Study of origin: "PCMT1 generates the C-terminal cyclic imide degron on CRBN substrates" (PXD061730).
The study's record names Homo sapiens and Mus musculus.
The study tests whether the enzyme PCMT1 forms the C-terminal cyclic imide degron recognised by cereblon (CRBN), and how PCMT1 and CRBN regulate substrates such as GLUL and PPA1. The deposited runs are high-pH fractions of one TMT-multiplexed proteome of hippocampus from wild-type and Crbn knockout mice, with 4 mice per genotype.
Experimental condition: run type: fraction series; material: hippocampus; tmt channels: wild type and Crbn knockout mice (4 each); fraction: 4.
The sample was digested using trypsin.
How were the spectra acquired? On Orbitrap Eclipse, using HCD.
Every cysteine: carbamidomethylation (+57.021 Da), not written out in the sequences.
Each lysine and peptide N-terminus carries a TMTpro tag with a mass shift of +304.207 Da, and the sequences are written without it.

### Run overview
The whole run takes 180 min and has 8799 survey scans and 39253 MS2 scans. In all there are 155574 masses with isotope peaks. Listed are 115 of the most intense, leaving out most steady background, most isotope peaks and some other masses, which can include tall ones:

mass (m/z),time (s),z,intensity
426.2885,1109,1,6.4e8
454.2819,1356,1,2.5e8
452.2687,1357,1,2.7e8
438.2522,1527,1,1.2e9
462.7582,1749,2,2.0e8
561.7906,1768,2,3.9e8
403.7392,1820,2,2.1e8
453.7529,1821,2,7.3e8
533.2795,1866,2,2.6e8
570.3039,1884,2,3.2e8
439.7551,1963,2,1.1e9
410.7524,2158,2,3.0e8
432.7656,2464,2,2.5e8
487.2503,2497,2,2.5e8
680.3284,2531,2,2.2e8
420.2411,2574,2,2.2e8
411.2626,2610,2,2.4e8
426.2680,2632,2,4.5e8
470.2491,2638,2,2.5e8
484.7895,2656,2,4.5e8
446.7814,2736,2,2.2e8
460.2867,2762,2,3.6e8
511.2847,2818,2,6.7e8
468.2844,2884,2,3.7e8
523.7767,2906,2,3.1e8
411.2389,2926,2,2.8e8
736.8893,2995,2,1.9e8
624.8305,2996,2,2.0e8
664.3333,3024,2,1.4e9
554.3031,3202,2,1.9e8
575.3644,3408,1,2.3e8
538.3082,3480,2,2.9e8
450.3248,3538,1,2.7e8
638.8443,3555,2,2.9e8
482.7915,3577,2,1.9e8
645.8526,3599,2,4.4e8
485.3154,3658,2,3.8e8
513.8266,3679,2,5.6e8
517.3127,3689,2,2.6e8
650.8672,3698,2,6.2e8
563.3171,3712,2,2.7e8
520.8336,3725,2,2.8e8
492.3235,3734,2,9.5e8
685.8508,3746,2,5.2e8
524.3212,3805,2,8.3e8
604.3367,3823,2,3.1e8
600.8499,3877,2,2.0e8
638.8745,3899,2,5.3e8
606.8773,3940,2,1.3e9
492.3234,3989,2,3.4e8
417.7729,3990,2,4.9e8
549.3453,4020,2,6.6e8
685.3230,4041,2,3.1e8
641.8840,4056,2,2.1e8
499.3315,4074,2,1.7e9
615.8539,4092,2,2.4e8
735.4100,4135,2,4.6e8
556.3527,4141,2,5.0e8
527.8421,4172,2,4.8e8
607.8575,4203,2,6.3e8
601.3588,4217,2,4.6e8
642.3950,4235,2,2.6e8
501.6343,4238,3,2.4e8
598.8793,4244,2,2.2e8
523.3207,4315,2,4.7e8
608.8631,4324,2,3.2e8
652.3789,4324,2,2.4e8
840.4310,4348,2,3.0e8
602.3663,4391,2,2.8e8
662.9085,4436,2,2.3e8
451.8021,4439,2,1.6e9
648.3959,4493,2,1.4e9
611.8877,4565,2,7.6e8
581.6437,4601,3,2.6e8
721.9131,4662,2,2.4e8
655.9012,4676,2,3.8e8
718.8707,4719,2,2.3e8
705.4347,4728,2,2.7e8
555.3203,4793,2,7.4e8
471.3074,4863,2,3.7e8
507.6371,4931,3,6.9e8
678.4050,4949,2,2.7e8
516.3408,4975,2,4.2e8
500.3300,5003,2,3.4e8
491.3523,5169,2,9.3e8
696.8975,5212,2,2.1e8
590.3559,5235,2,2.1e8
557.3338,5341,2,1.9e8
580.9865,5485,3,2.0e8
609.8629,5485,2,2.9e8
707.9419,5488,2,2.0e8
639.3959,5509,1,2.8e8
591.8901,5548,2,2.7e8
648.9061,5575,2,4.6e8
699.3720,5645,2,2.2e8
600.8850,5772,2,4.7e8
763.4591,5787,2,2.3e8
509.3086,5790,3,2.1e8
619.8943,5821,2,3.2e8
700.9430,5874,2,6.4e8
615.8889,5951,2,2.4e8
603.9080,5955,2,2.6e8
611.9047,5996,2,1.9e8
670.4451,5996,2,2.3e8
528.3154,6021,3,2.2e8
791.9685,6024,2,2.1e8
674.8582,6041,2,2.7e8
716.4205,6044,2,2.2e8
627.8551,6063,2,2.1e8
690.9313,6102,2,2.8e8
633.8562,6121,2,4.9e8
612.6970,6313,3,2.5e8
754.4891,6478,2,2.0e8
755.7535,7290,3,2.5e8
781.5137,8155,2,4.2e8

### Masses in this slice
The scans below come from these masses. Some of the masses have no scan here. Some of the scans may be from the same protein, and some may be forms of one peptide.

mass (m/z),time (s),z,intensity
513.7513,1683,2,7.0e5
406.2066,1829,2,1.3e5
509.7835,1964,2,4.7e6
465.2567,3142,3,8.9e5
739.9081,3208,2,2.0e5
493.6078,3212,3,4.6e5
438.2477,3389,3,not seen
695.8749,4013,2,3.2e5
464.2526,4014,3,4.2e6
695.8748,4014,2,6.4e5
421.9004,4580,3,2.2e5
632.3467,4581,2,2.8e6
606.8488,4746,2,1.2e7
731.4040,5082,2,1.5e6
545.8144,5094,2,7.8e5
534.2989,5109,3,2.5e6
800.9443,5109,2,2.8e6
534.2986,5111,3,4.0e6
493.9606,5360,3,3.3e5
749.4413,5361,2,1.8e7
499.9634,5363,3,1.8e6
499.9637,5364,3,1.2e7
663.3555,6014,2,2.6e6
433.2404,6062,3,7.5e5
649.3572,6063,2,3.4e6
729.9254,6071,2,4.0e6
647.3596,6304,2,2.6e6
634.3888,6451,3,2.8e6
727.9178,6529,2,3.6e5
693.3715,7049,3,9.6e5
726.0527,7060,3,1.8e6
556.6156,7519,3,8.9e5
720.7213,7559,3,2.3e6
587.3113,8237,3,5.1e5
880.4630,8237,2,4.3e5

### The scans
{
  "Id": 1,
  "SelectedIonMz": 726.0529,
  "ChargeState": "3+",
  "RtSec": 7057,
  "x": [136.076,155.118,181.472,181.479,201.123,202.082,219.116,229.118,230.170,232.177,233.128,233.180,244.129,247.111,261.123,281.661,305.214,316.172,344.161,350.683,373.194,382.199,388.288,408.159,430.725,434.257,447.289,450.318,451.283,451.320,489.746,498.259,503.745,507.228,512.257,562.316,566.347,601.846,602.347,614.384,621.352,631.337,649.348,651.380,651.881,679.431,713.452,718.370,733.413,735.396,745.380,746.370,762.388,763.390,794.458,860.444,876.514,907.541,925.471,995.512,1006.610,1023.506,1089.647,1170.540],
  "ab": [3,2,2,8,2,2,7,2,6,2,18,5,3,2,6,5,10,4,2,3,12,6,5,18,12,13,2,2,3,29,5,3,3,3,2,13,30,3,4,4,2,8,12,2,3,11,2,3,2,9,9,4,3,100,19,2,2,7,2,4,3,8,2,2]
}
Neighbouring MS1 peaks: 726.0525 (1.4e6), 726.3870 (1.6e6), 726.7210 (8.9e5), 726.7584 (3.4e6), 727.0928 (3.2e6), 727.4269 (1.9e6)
Sequence: EQSNPYM(+15.99)VLDIDK
Conf.: 99%
From: Rho-associated protein kinase 2 (Rock2, P70336)
Marked peaks:
y1 451.320
y2 566.347
y3 679.431
y4 794.458
y5 907.541
y6 1006.610
b1 434.257
b2 562.316
b3 649.348
b4 763.390
b5 860.444
b6 1023.506
b7 1170.540
y7-CH4SO 1089.647
b3-H2O 631.337
b4-H2O 745.380
b4-NH3 746.370
a3 621.352
a4 735.396
a6 995.512
LD-CO internal 201.123
SN internal 202.082
M(+15.99)V-CO internal 219.116
LD internal 229.118
PY-CO internal 233.128
M(+15.99)V internal 247.111
PY internal 261.123
PYM(+15.99) internal 408.159
PYM(+15.99)V internal 507.228
immonium Y 136.076
intact tag 305.214

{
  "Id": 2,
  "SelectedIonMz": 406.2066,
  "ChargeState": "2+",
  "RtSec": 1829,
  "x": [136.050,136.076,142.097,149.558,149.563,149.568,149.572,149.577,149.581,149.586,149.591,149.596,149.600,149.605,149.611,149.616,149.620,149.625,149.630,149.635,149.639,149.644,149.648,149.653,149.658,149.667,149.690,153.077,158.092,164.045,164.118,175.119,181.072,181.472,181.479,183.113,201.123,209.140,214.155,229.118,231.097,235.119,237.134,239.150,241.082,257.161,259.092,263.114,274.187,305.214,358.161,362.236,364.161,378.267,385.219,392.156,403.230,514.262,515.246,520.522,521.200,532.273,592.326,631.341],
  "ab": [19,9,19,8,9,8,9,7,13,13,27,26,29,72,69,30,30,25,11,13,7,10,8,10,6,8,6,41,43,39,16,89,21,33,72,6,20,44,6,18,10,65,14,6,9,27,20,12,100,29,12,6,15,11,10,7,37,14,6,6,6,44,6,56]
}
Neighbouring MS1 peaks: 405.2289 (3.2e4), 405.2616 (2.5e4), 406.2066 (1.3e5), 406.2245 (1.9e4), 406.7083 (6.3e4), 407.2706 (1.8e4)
Sequence: not identified

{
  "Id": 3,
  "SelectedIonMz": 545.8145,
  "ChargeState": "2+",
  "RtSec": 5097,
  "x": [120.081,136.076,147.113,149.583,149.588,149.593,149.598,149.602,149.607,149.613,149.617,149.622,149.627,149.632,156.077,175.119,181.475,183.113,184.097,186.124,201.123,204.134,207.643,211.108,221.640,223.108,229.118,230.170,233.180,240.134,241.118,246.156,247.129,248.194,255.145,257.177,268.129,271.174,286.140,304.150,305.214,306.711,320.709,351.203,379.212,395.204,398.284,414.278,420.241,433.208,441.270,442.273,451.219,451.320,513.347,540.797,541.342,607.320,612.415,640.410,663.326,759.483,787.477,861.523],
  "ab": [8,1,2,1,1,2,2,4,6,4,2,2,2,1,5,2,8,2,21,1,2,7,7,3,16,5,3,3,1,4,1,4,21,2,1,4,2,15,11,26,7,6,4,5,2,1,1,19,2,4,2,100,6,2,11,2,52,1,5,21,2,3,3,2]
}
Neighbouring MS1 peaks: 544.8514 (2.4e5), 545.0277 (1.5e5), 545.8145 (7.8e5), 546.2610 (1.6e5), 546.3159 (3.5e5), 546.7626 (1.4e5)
Sequence: HVVFGEV
Conf.: 95%
From: Peptidyl-prolyl cis-trans isomerase E (Ppie, Q9QZH3)
Marked peaks:
y2 247.129
y3 304.150
y4 451.219
b1 442.273
b2 541.342
b3 640.410
b4 787.477
y2-H2O 229.118
y3-H2O 286.140
y4-H2O 433.208
a1 414.278
a2 513.347
a3 612.415
a4 759.483
immonium F 120.081
intact tag 305.214

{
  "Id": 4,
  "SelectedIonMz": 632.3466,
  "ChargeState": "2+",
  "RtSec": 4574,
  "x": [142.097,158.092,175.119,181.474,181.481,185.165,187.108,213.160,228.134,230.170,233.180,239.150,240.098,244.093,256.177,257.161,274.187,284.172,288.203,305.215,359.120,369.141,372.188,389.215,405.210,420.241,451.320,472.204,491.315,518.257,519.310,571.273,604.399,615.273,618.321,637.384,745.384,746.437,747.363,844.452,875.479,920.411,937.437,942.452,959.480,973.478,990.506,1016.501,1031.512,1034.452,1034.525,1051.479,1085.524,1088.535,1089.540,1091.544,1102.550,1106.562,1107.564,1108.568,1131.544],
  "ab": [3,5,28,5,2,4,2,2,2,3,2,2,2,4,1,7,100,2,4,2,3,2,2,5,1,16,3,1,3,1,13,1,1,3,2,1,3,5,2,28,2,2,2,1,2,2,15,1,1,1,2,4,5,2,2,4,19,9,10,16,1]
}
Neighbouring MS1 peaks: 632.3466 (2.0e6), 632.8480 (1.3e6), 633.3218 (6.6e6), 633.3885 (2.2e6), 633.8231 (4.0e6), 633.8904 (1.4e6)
Sequence: DVLNEDVR
Conf.: 99%
From: Rho-associated protein kinase 2 (Rock2, P70336)
Marked peaks:
y1 175.119
y2 274.187
y3 389.215
y4 518.257
y6 745.384
y7 844.452
b1 420.241
b2 519.310
b4 746.437
b5 875.479
b6 990.506
y1-NH3 158.092
y2-H2O 256.177
y2-NH3 257.161
y3-NH3 372.188
y5-NH3 615.273
b6-NH3 973.478
a2 491.315
a3 604.399
VL-CO internal 185.165
VL internal 213.160
LN internal 228.134
NE internal 244.093
NED internal 359.120
LNED internal 472.204
intact tag 305.215

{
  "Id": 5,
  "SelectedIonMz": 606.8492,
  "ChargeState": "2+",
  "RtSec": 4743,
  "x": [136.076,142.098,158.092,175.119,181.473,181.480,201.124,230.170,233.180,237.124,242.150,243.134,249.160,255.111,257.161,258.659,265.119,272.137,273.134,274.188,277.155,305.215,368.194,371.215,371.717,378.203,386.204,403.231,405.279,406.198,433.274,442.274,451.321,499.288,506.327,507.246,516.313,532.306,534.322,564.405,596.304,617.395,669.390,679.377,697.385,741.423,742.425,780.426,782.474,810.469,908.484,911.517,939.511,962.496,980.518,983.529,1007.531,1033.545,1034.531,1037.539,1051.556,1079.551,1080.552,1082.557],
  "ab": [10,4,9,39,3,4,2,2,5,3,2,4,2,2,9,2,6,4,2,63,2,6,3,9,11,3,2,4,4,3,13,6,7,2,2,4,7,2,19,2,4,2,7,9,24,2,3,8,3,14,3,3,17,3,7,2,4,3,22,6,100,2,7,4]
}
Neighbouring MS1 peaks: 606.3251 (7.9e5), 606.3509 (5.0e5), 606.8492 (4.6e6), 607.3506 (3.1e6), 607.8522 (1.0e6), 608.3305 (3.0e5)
Sequence: QTYLEVR
Conf.: 99%
From: Rho guanine nucleotide exchange factor 33 (ARHGEF33, A8MVX0, Homo sapiens)
Marked peaks:
y1 175.119
y2 274.188
y3 403.231
y4 516.313
y4²⁺ 258.659
y5 679.377
y6 780.426
b1 433.274
b2 534.322
b3 697.385
b4 810.469
b5 939.511
y1-NH3 158.092
y2-NH3 257.161
y3-NH3 386.204
y4-NH3 499.288
a1 405.279
a2 506.327
a3 669.390
a4 782.474
a5 911.517
TY-CO internal 237.124
LE internal 243.134
YL-CO internal 249.160
TY internal 265.119
YL internal 277.155
TYL internal 378.203
YLE internal 406.198
TYLE internal 507.246
immonium Y 136.076
intact tag 305.215

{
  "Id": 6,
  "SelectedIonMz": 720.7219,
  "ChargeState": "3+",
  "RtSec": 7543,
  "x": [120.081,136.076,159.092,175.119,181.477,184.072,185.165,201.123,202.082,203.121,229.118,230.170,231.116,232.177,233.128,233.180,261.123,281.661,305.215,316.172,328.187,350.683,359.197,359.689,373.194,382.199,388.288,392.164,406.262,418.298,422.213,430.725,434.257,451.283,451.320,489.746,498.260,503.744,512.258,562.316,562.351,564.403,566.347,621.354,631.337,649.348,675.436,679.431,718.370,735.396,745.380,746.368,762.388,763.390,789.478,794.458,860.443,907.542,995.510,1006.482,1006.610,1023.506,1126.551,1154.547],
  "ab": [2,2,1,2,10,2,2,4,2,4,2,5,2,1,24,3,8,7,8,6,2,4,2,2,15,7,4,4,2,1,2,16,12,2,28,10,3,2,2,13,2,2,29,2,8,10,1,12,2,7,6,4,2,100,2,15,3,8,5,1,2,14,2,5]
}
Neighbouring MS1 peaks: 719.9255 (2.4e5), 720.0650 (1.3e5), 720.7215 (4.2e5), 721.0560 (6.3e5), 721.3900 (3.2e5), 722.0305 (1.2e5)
Against scan 1, this peptide measures about 15.99 Da lighter. The peaks in common include scan 1's b5, b6, y1, y2, y3, y4, y5 and y6. Shifted by that mass: that scan's b7 to 1154.547.
Sequence: EQSNPYMVLDIDK
Conf.: 99%
From: Rho-associated protein kinase 2 (Rock2, P70336)
Marked peaks:
y1 451.320
y2 566.347
y3 679.431
y4 794.458
y5 907.542
y6 1006.610
b1 434.257
b2 562.316
b3 649.348
b4 763.390
b5 860.443
b6 1023.506
b7 1154.547
b3-H2O 631.337
b4-H2O 745.380
b4-NH3 746.368
b6-NH3 1006.482
a1 406.262
a3 621.354
a4 735.396
a6 995.510
a7 1126.551
SN-H2O internal 184.072
LD-CO internal 201.123
SN internal 202.082
MV-CO internal 203.121
LD internal 229.118
MV internal 231.116
PY-CO internal 233.128
PY internal 261.123
VLD internal 328.187
PYM internal 392.164
immonium Y 136.076
intact tag 305.215

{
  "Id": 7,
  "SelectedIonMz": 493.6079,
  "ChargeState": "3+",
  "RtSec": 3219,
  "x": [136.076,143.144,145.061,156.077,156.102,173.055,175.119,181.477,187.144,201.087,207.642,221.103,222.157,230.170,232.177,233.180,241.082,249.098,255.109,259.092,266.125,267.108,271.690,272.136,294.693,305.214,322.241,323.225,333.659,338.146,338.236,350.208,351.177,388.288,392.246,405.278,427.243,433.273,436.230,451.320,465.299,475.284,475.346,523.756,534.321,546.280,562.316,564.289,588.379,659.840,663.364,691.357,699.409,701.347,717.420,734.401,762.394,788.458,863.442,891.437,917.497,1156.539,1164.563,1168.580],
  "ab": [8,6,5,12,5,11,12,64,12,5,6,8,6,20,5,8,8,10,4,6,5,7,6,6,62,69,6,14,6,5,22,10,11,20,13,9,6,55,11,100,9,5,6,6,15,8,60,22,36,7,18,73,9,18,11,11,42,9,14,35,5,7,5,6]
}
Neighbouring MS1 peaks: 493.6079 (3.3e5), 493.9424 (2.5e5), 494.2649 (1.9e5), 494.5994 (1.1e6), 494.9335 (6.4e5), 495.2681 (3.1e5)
Sequence: QEEAEHK
Conf.: 99%
From: Rho-associated protein kinase 2 (Rock2, P70336) (or a close relative)
Marked peaks:
y1 451.320
y2 588.379
y2²⁺ 294.693
y3 717.420
y4 788.458
y5 917.497
b1 433.273
b2 562.316
b3 691.357
b4 762.394
b5 891.437
y3-H2O 699.409
y3-H2O²⁺ 350.208
a1 405.278
a2 534.321
a3 663.364
a4 734.401
a5 863.442
EA internal 201.087
EE-H2O internal 241.082
EH-H2O internal 249.098
EE internal 259.092
EH internal 267.108
AEH internal 338.146
intact tag 305.214

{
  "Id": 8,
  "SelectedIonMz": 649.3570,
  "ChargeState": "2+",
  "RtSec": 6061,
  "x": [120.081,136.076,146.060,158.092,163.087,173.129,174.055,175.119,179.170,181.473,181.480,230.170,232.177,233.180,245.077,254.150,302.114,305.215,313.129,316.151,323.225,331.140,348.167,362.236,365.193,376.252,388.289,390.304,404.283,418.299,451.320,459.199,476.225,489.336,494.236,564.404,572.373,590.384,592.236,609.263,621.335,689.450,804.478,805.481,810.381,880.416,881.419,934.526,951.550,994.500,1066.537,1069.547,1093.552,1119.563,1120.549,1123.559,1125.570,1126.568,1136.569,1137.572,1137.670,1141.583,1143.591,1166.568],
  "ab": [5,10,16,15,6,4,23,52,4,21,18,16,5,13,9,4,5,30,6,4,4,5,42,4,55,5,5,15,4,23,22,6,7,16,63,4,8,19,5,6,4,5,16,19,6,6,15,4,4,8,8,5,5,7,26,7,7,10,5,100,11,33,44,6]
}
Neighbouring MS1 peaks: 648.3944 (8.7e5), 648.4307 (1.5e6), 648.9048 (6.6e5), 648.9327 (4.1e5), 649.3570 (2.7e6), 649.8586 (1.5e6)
Sequence: LATVDEW(+3.99)R
Conf.: 90%
From: N-acylneuraminate cytidylyltransferase (Cmas, Q99KK2)
Marked peaks:
y1 175.119
y2 365.193
y3 494.236
y4 609.263
y7 880.416
b1 418.299
b2 489.336
b3 590.384
b4 689.450
b5 804.478
y1-NH3 158.092
y2-NH3 348.167
y3-H2O 476.225
y4-NH3 592.236
b3-H2O 572.373
a1 390.304
TVD internal 316.151
intact tag 305.215

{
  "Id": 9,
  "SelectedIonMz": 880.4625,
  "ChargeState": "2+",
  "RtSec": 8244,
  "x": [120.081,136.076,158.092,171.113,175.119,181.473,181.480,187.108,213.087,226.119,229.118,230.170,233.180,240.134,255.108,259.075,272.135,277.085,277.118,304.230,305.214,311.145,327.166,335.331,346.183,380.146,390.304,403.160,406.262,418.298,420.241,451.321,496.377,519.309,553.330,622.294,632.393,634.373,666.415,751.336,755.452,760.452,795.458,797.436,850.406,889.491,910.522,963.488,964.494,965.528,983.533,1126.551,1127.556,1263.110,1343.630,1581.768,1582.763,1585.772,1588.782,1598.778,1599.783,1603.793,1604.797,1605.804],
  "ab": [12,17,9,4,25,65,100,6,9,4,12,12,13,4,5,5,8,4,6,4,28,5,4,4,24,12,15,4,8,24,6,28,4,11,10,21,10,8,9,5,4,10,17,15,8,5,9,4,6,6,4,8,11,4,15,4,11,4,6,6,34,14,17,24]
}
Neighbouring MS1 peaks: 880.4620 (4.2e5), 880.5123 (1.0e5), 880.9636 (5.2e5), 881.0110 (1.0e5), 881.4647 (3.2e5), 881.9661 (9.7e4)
Sequence: ISEYIVEFEGNR
Conf.: 99%
From: Neural cell adhesion molecule L1-like protein (Chl1, P70232)
Marked peaks:
y1 175.119
y3 346.183
y5 622.294
y6 751.336
y7 850.406
y8 963.488
y9 1126.551
b1 418.298
b3 634.373
b4 797.436
b5 910.522
y1-NH3 158.092
y2-NH3 272.135
a1 390.304
SEY internal 380.146
immonium F 120.081
immonium Y 136.076
intact tag 305.214
y9 iso1 1127.556

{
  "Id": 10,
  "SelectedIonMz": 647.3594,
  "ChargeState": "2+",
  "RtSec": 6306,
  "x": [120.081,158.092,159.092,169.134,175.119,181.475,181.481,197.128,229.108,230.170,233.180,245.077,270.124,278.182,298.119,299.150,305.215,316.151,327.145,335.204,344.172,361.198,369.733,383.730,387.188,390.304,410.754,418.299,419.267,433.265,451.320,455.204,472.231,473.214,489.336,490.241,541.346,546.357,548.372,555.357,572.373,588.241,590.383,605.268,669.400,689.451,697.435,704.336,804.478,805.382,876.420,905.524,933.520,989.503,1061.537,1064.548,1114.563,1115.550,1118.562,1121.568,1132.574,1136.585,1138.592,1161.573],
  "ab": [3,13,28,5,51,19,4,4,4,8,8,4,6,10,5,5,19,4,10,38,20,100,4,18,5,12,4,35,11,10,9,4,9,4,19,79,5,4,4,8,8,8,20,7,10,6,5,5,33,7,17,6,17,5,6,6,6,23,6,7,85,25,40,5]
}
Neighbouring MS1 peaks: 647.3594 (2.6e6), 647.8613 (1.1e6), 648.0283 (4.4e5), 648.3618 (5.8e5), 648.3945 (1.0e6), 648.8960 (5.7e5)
Against scan 8, the neutral mass is about 4.00 Da lighter. Recurring here: that scan's b1, b2, b3, b4, b5 and y1. Shifted by that mass: scan 8's y2 to 361.198, y3 to 490.241, y4 to 605.268, y7 to 876.420.
Sequence: LATVDEWR
Conf.: 99%
From: N-acylneuraminate cytidylyltransferase (Cmas, Q99KK2)
Marked peaks:
y1 175.119
y2 361.198
y3 490.241
y4 605.268
y5 704.336
y6 805.382
y7 876.420
b1 418.299
b2 489.336
b3 590.383
b4 689.451
b5 804.478
b6 933.520
y1-NH3 158.092
y2-NH3 344.172
y3-H2O 472.231
y3-NH3 473.214
y4-NH3 588.241
b3-H2O 572.373
a1 390.304
a6 905.524
DE internal 245.077
TVD internal 316.151
ATVD internal 387.188
immonium W 159.092
intact tag 305.215

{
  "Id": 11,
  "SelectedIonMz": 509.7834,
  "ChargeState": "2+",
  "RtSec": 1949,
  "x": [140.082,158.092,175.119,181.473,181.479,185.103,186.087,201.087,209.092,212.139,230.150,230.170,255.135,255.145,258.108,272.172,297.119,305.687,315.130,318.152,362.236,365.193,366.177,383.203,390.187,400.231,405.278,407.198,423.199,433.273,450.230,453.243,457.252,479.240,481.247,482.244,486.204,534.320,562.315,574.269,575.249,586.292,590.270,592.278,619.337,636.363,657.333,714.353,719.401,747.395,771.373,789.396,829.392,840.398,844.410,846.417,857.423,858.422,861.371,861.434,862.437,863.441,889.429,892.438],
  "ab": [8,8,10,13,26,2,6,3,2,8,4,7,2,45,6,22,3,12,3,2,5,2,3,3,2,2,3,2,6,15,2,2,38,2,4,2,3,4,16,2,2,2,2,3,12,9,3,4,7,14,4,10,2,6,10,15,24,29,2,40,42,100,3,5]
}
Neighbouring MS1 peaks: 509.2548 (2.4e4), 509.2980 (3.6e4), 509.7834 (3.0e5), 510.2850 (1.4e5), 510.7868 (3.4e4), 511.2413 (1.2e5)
Sequence: GAEGQPR
Conf.: 90%
From: Receptor-type tyrosine-protein phosphatase N2 (Ptprn2, P80560)
Marked peaks:
y1 175.119
y2 272.172
y3 400.231
y4 457.252
y5 586.292
y6 657.333
b1 362.236
b2 433.273
b3 562.315
b4 619.337
b5 747.395
y1-NH3 158.092
y2-NH3 255.145
y3-NH3 383.203
a2 405.278
a3 534.320
a5 719.401
AEG internal 258.108
EGQ-H2O internal 297.119
EGQ internal 315.130

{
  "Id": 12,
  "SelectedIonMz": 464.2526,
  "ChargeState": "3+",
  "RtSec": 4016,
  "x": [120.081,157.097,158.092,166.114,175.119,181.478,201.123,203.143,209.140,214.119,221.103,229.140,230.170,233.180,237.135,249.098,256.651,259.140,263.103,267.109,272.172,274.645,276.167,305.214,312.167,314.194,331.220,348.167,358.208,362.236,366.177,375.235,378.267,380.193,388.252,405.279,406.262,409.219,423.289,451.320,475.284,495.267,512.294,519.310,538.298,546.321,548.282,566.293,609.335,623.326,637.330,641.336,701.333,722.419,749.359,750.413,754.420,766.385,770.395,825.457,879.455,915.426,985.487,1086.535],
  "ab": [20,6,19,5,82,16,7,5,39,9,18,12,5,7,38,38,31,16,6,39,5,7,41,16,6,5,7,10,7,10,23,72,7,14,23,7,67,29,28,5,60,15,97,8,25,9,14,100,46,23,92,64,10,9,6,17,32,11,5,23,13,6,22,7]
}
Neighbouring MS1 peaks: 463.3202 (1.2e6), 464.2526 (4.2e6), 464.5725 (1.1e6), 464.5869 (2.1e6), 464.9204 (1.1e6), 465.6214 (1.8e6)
Sequence: TCALEHVTR
Conf.: 99%
From: Pleckstrin homology domain-containing family O member 2 (Plekho2, Q8K124)
Marked peaks:
y1 175.119
y2 276.167
y3 375.235
y4 512.294
y4²⁺ 256.651
y5 641.336
y6 754.420
y7 825.457
y8 985.487
b1 406.262
b2 566.293
b3 637.330
b4 750.413
b5 879.455
y1-NH3 158.092
y2-NH3 259.140
y3-NH3 358.208
y4-NH3 495.267
y5-H2O 623.326
y5-H2O²⁺ 312.167
b2-H2O 548.282
a1 378.267
a2 538.298
a3 609.335
a4 722.419
VT internal 201.123
HV-CO internal 209.140
HV internal 237.135
EH-H2O internal 249.098
EH internal 267.109
EHV-H2O internal 348.167
EHV internal 366.177
LEH internal 380.193
intact tag 305.214

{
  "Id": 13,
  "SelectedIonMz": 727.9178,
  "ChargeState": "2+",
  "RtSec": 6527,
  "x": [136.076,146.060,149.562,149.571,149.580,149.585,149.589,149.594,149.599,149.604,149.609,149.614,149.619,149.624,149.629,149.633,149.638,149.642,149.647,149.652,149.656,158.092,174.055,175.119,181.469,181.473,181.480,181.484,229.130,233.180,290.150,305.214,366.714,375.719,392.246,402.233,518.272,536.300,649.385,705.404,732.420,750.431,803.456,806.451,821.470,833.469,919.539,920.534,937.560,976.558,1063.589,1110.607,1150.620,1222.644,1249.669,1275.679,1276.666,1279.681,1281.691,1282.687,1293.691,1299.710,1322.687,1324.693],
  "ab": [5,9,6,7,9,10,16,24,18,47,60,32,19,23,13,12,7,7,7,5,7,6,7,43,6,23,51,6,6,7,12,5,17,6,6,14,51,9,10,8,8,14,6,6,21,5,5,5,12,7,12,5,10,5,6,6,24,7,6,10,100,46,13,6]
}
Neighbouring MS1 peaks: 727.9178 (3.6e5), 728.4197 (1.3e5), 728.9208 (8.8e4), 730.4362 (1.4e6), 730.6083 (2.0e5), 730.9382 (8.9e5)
Sequence: SSGLTAVW(+3.99)VAR
Conf.: 90%
From: Coatomer subunit alpha (Copa, Q8CIE6)
Marked peaks:
y1 175.119
y6 705.404
y7 806.451
y8 919.539
y9 976.558
y10 1063.589
b1 392.246
b3 536.300
b4 649.385
b5 750.431
b6 821.470
b7 920.534
b8 1110.607
y1-NH3 158.092
y2-NH3 229.130
y4-NH3 518.272
b5-H2O 732.420
b6-H2O 803.456
intact tag 305.214

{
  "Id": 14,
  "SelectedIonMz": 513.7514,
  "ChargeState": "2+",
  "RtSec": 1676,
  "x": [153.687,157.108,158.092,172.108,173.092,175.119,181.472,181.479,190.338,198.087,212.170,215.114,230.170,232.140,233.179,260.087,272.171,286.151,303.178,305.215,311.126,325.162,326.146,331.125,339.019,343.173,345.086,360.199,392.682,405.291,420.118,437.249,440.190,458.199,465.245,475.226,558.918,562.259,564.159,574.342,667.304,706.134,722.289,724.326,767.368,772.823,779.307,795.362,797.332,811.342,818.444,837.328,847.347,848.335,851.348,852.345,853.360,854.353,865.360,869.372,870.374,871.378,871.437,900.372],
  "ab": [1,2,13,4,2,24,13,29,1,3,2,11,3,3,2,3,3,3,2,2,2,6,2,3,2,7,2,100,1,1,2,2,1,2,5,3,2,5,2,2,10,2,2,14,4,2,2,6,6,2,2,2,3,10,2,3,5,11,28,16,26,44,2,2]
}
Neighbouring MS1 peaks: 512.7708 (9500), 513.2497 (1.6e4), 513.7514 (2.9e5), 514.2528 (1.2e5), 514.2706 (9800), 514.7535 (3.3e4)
Sequence: CSDGAGR
Conf.: 99%
From: Receptor-type tyrosine-protein phosphatase N2 (Ptprn2, P80560) (or a close relative)
Marked peaks:
y1 175.119
y2 232.140
y3 303.178
y4 360.199
y5 475.226
y6 562.259
b1 465.245
b3 667.304
b4 724.326
b5 795.362
y1-H2O 157.108
y1-NH3 158.092
y2-NH3 215.114
y3-NH3 286.151
y4-NH3 343.173
y5-NH3 458.199
a1 437.249
a5 767.368
SDG internal 260.087
SDGA internal 331.125
intact tag 305.215

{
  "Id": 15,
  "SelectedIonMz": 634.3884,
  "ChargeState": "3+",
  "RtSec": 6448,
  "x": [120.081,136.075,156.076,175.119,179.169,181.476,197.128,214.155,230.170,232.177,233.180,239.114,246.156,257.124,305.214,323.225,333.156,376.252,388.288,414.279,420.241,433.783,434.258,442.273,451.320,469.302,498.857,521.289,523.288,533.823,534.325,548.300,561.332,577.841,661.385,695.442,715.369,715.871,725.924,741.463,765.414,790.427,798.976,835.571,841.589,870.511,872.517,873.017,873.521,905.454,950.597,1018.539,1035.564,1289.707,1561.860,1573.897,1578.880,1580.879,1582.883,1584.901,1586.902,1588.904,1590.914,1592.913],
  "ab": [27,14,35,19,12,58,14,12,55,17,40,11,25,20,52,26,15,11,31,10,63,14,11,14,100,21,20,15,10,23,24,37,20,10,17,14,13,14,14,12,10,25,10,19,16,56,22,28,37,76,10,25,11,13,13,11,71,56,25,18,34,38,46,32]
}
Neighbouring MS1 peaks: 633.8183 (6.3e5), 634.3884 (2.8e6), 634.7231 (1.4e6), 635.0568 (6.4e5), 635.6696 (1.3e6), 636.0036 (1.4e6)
Sequence: DQLEDLKK
Conf.: 99%
From: Rho-associated protein kinase 2 (Rock2, P70336) (or a close relative)
Marked peaks:
y1 451.320
y3²⁺ 498.857
y7²⁺ 741.463
b1 420.241
b2 548.300
b3 661.385
b4 790.427
b5 905.454
b6 1018.539
b7²⁺ 725.924
intact tag 305.214

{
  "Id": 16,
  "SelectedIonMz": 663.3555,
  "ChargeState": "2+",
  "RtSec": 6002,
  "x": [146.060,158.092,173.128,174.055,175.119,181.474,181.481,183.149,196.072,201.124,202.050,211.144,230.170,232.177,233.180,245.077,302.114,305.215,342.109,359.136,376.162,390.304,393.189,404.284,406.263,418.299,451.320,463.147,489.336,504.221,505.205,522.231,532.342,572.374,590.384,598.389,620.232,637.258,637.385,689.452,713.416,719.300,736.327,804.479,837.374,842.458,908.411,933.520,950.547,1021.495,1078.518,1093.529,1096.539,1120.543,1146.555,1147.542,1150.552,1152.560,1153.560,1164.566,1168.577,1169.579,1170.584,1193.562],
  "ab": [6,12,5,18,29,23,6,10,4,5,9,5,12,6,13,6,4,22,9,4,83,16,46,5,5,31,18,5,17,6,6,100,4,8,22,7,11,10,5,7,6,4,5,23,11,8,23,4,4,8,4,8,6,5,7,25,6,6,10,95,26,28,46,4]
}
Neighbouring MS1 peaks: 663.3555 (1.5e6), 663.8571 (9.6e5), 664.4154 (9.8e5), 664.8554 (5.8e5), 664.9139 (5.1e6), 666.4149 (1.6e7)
Against scan 10, this peptide measures about 31.99 Da heavier. Recurring here: scan 10's b1, b2, b3, b4, b5, b6 and y1. Moved by the same mass: scan 10's y2 to 393.189, y3 to 522.231, y4 to 637.258, y5 to 736.327, y6 to 837.374.
Sequence: LATVDEW(+31.99)R
Conf.: 90%
From: N-acylneuraminate cytidylyltransferase (Cmas, Q99KK2)
Marked peaks:
y1 175.119
y2 393.189
y3 522.231
y4 637.258
y5 736.327
y6 837.374
y7 908.411
b1 418.299
b2 489.336
b3 590.384
b4 689.452
b5 804.479
b6 933.520
y1-NH3 158.092
y2-NH3 376.162
y3-H2O 504.221
y3-NH3 505.205
y4-NH3 620.232
y5-NH3 719.300
b3-H2O 572.374
a1 390.304
TV-CO internal 173.128
TV internal 201.124
DE internal 245.077
DEW(+31.99) internal 463.147
intact tag 305.215

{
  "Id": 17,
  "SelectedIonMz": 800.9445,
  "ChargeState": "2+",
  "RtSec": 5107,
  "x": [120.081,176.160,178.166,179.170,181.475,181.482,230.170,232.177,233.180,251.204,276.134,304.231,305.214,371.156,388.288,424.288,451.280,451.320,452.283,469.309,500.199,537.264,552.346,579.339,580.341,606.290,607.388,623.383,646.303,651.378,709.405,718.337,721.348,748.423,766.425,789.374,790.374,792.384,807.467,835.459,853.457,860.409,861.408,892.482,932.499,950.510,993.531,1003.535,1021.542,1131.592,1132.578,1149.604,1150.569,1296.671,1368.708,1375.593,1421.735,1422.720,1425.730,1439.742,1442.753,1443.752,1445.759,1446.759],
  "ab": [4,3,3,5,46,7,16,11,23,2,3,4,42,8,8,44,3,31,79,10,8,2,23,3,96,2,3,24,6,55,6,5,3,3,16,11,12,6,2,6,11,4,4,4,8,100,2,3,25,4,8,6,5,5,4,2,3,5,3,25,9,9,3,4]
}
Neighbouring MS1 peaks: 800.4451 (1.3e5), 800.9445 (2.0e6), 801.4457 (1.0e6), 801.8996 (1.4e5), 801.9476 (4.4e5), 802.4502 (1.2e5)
Sequence: FQAPSGEEK
Conf.: 99%
From: Pleckstrin homology domain-containing family O member 2 (Plekho2, Q8K124)
Marked peaks:
y1 451.320
y3 709.405
y4 766.425
y5 853.457
y6 950.510
y8 1149.604
b1 452.283
b2 580.341
b3 651.378
b4 748.423
b5 835.459
b6 892.482
b8 1150.569
y6-H2O 932.499
y8-H2O 1131.592
a1 424.288
a2 552.346
a3 623.383
a5 807.467
PSGE internal 371.156
PSGEE internal 500.199
immonium F 120.081
intact tag 305.214

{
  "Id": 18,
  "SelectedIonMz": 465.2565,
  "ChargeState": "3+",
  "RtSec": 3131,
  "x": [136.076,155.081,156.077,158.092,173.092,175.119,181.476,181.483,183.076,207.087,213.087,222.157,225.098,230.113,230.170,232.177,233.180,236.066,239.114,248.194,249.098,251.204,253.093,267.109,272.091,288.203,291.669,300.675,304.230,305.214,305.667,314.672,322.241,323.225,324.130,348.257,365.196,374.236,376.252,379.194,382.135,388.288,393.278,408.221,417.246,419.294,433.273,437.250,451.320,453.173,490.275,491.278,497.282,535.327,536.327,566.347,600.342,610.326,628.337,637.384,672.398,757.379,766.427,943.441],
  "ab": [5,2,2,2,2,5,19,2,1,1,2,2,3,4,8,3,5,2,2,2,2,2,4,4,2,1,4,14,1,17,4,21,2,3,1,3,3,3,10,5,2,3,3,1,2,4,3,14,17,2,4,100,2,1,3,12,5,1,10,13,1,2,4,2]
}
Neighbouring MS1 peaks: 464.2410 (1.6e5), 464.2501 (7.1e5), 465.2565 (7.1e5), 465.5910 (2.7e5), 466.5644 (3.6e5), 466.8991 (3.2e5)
Sequence: ADHEADK
Conf.: 99%
From: Rho-associated protein kinase 2 (Rock2, P70336)
Marked peaks:
y1 451.320
y2 566.347
y3 637.384
y4 766.427
b1 376.252
b2 491.278
b3 628.337
b3²⁺ 314.672
b4 757.379
b4²⁺ 379.194
b6 943.441
b3-H2O 610.326
b3-H2O²⁺ 305.667
a1 348.257
a3 600.342
DH-CO internal 225.098
HE-CO internal 239.114
HE-H2O internal 249.098
DH internal 253.093
HE internal 267.109
DHE internal 382.135
DHEA internal 453.173
intact tag 305.214

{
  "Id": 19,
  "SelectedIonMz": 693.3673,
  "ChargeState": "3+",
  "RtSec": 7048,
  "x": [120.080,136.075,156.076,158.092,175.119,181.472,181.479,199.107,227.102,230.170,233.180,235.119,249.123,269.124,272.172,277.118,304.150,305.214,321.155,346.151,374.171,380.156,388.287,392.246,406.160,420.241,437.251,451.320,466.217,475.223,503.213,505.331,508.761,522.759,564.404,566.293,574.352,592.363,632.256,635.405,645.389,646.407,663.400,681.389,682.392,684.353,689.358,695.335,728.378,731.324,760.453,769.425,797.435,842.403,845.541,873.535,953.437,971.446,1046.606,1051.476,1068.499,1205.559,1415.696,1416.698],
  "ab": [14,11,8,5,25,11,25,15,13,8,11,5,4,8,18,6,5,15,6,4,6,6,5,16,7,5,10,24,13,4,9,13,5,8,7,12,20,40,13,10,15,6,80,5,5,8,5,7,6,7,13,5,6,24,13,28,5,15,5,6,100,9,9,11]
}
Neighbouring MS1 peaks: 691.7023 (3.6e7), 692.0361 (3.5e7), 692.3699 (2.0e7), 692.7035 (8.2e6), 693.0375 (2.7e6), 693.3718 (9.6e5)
Sequence: SLSAPLHPEFEEVYR
Conf.: 99%
From: Coiled-coil domain-containing protein 92 (Ccdc92, Q8VDN4)
Marked peaks:
y1 175.119
y3 437.251
y4 566.293
y5 695.335
y6 842.403
y7 971.446
y8 1068.499
y9 1205.559
y11 1415.696
b1 392.246
b2 505.331
b3 592.363
b4 663.400
b5 760.453
b6 873.535
y1-NH3 158.092
y2-NH3 321.155
y7-H2O 953.437
y8-NH3 1051.476
b3-H2O 574.352
b4-H2O 645.389
a4 635.405
a6 845.541
PE-CO internal 199.107
PE internal 227.102
HP internal 235.119
EF-CO internal 249.123
EF internal 277.118
PEF internal 374.171
EFE internal 406.160
PEFE internal 503.213
PEFEE internal 632.256
PEFEEV internal 731.324
immonium F 120.080
immonium Y 136.075
intact tag 305.214
y11 iso1 1416.698

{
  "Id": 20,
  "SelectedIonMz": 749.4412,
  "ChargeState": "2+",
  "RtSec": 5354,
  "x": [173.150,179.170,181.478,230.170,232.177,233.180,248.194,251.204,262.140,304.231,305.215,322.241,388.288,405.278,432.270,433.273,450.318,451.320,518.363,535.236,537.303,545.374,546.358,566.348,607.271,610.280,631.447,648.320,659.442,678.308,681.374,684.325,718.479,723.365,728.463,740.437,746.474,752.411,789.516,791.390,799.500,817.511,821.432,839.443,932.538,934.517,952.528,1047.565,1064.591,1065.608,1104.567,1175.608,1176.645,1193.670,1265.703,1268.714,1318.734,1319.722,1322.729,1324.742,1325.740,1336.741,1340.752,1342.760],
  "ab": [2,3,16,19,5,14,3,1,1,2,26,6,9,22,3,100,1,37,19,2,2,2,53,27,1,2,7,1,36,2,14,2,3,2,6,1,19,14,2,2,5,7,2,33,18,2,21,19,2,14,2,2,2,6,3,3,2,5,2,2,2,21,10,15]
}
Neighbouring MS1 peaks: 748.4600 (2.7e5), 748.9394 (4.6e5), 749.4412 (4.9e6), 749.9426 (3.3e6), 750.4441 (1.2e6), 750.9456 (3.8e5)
Sequence: QILSADDK
Conf.: 99%
From: Serine-threonine kinase receptor-associated protein (Strap, Q9Z1Z2)
Marked peaks:
y1 451.320
y2 566.348
y3 681.374
y4 752.411
y5 839.443
y6 952.528
y7 1065.608
b1 433.273
b2 546.358
b3 659.442
b4 746.474
b5 817.511
b6 932.538
b7 1047.565
y5-H2O 821.432
y6-H2O 934.517
b4-H2O 728.463
b5-H2O 799.500
a1 405.278
a2 518.363
a3 631.447
a4 718.479
a5 789.516
precursor-H2O²⁺ 740.437
intact tag 305.215

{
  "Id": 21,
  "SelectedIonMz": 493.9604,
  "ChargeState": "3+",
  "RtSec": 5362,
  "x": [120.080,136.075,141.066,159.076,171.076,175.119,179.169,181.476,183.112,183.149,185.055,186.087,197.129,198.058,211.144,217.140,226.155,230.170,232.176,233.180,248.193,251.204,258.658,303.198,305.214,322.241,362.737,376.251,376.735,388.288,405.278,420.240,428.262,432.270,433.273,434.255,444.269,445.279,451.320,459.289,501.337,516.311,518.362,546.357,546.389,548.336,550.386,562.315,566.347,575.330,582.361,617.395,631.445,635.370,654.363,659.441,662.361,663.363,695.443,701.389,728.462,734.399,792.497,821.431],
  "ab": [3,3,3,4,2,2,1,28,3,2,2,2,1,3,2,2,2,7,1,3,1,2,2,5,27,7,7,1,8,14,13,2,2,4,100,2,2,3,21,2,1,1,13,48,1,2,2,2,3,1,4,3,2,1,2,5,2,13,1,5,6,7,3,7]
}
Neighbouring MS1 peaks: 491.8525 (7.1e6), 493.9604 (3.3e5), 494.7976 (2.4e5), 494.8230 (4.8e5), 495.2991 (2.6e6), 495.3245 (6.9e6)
Compared with scan 20, this peptide measures about 18.01 Da lighter. The peaks in common include that scan's b1, b2, b3, y1 and y2. Moved by the same mass: scan 20's y3 to 663.363, y4 to 734.399, y5 to 821.431.
Sequence: QILSAD(-18.01)DK
Conf.: 75%
Runners-up: QILSADD(-18.01)K, probability 10%
The peaks do not settle the modification site.
From: Serine-threonine kinase receptor-associated protein (Strap, Q9Z1Z2)
Marked peaks (top candidate):
y1 451.320
y2 566.347
y3 663.363
y4 734.399
y5 821.431
b1 433.273
b2 546.357
b3 659.441
y2-H2O 548.336
b4-H2O 728.462
a1 405.278
a2 518.362
a3 631.445
SA-H2O internal 141.066
SA internal 159.076
intact tag 305.214

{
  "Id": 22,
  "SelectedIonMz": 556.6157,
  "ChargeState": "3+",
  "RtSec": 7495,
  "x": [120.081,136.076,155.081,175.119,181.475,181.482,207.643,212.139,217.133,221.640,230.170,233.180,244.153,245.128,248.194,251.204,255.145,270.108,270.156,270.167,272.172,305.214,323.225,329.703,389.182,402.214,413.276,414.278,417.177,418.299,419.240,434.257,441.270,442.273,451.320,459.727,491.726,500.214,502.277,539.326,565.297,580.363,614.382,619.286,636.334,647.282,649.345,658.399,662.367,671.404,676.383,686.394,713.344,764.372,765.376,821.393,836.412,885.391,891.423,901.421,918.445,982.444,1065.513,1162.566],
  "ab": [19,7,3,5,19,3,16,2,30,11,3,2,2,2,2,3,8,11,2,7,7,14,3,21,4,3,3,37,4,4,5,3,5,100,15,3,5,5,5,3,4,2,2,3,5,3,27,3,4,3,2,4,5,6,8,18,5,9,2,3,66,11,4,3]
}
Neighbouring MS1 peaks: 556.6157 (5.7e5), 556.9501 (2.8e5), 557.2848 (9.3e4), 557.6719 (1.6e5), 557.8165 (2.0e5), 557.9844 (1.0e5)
Sequence: HPFPGDFM(+15.99)FPR
Conf.: 99%
From: Neural cell adhesion molecule L1-like protein (Chl1, P70232)
Marked peaks:
y1 175.119
y2 272.172
y3 419.240
y5 713.344
y7 885.391
y8 982.444
y8²⁺ 491.726
b1 442.273
b1²⁺ 221.640
b2 539.326
b2²⁺ 270.167
b3 686.394
y2-NH3 255.145
y3-NH3 402.214
y4-CH4SO 502.277
y5-CH4SO 649.345
y6-CH4SO 764.372
y7-CH4SO 821.393
y8-CH4SO 918.445
y8-CH4SO²⁺ 459.727
y9-CH4SO 1065.513
y10-CH4SO 1162.566
a1 414.278
a3 658.399
PGD internal 270.108
FPGD internal 417.177
immonium F 120.081
intact tag 305.214

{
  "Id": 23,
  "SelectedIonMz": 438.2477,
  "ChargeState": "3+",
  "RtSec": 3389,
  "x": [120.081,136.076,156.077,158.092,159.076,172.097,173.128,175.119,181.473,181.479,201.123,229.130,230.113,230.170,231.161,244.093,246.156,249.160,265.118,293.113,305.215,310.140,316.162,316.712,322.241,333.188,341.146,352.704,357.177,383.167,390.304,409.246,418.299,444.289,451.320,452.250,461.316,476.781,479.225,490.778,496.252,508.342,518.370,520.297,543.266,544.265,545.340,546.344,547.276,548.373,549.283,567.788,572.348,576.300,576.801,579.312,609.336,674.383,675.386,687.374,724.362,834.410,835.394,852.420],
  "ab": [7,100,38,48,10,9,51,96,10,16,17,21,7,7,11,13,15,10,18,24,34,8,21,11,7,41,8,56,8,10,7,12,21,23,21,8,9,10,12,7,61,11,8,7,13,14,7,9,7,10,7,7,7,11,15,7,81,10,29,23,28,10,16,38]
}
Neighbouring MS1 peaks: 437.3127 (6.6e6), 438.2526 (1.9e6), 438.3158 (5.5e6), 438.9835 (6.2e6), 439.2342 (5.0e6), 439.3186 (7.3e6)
Sequence: RQDLYSAR
Conf.: 99%
From: U4/U6.U5 tri-snRNP-associated protein 1 (Sart1, Q9Z315)
Marked peaks:
y1 175.119
y2 246.156
y3 333.188
y4 496.252
y5 609.336
y6 724.362
y7 852.420
b1 461.316
b1²⁺ 231.161
b3²⁺ 352.704
b4²⁺ 409.246
b5²⁺ 490.778
y1-NH3 158.092
y2-NH3 229.130
y3-NH3 316.162
y4-NH3 479.225
y7-H2O 834.410
y7-NH3 835.394
b2-NH3 572.348
b3-NH3 687.374
SA internal 159.076
QD internal 244.093
QDL internal 357.177
immonium Y 136.076
intact tag 305.215

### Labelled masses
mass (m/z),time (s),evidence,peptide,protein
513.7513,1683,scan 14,CSDGAGR,Ptprn2 (or a close relative)
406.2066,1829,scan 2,no label,-
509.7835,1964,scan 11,GAEGQPR,Ptprn2
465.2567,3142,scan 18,ADHEADK,Rock2
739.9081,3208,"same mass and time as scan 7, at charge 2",QEEAEHK,Rock2 (or a close relative)
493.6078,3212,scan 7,QEEAEHK,Rock2 (or a close relative)
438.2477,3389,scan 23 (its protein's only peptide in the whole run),RQDLYSAR,Sart1 (rests on one peptide)
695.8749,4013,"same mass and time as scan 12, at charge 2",TCALEHVTR,Plekho2
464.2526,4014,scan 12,TCALEHVTR,Plekho2
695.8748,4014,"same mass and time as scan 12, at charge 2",TCALEHVTR,Plekho2
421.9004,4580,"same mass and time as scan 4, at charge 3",DVLNEDVR,Rock2
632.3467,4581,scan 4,DVLNEDVR,Rock2
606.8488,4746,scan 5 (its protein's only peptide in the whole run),QTYLEVR,ARHGEF33 (rests on one peptide)
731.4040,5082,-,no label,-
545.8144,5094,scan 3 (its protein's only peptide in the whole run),HVVFGEV,Ppie (rests on one peptide)
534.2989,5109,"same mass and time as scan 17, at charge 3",FQAPSGEEK,Plekho2
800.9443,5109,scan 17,FQAPSGEEK,Plekho2
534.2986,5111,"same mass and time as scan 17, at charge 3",FQAPSGEEK,Plekho2
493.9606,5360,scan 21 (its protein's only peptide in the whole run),QILSAD(-18.01)DK (site uncertain),Strap (rests on one peptide)
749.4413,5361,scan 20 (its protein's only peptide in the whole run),QILSADDK,Strap (rests on one peptide)
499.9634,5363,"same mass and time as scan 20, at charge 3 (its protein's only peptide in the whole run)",QILSADDK,Strap (rests on one peptide)
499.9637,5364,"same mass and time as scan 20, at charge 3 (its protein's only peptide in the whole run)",QILSADDK,Strap (rests on one peptide)
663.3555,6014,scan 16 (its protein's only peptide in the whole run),LATVDEW(+31.99)R,Cmas (rests on one peptide)
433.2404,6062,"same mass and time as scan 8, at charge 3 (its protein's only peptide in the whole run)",LATVDEW(+3.99)R,Cmas (rests on one peptide)
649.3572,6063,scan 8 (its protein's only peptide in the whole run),LATVDEW(+3.99)R,Cmas (rests on one peptide)
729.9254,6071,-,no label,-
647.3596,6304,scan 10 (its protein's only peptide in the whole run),LATVDEWR,Cmas (rests on one peptide)
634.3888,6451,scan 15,DQLEDLKK,Rock2 (or a close relative)
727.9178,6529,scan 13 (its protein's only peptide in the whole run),SSGLTAVW(+3.99)VAR,Copa (rests on one peptide)
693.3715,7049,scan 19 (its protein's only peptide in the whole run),SLSAPLHPEFEEVYR,Ccdc92 (rests on one peptide)
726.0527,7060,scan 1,EQSNPYM(+15.99)VLDIDK,Rock2
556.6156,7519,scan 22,HPFPGDFM(+15.99)FPR,Chl1
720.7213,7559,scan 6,EQSNPYMVLDIDK,Rock2
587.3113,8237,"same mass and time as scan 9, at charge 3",ISEYIVEFEGNR,Chl1
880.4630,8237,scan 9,ISEYIVEFEGNR,Chl1

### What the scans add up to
- Scans 1, 4, 6, 7, 15 and 18: 5 peptides of Rho-associated protein kinase 2 (Rock2, P70336). These scans cover residues 519-525, 538-545, 703-709, 783-790 and 1192-1204 of its 1388 residues. 2 of the peptides could also come from a close relative.
- Scans 9 and 22: 2 peptides of Neural cell adhesion molecule L1-like protein (Chl1, P70232). These scans cover residues 374-384 and 642-653 of its 1209 residues.
- Scans 11 and 14: 2 peptides of Receptor-type tyrosine-protein phosphatase N2 (Ptprn2, P80560). These scans cover residues 346-352 and 931-937 of its 1001 residues. 1 of the peptides could also come from a close relative.
- Scans 12 and 17: 2 peptides of Pleckstrin homology domain-containing family O member 2 (Plekho2, Q8K124). These scans cover residues 100-108 and 135-143 of its 495 residues.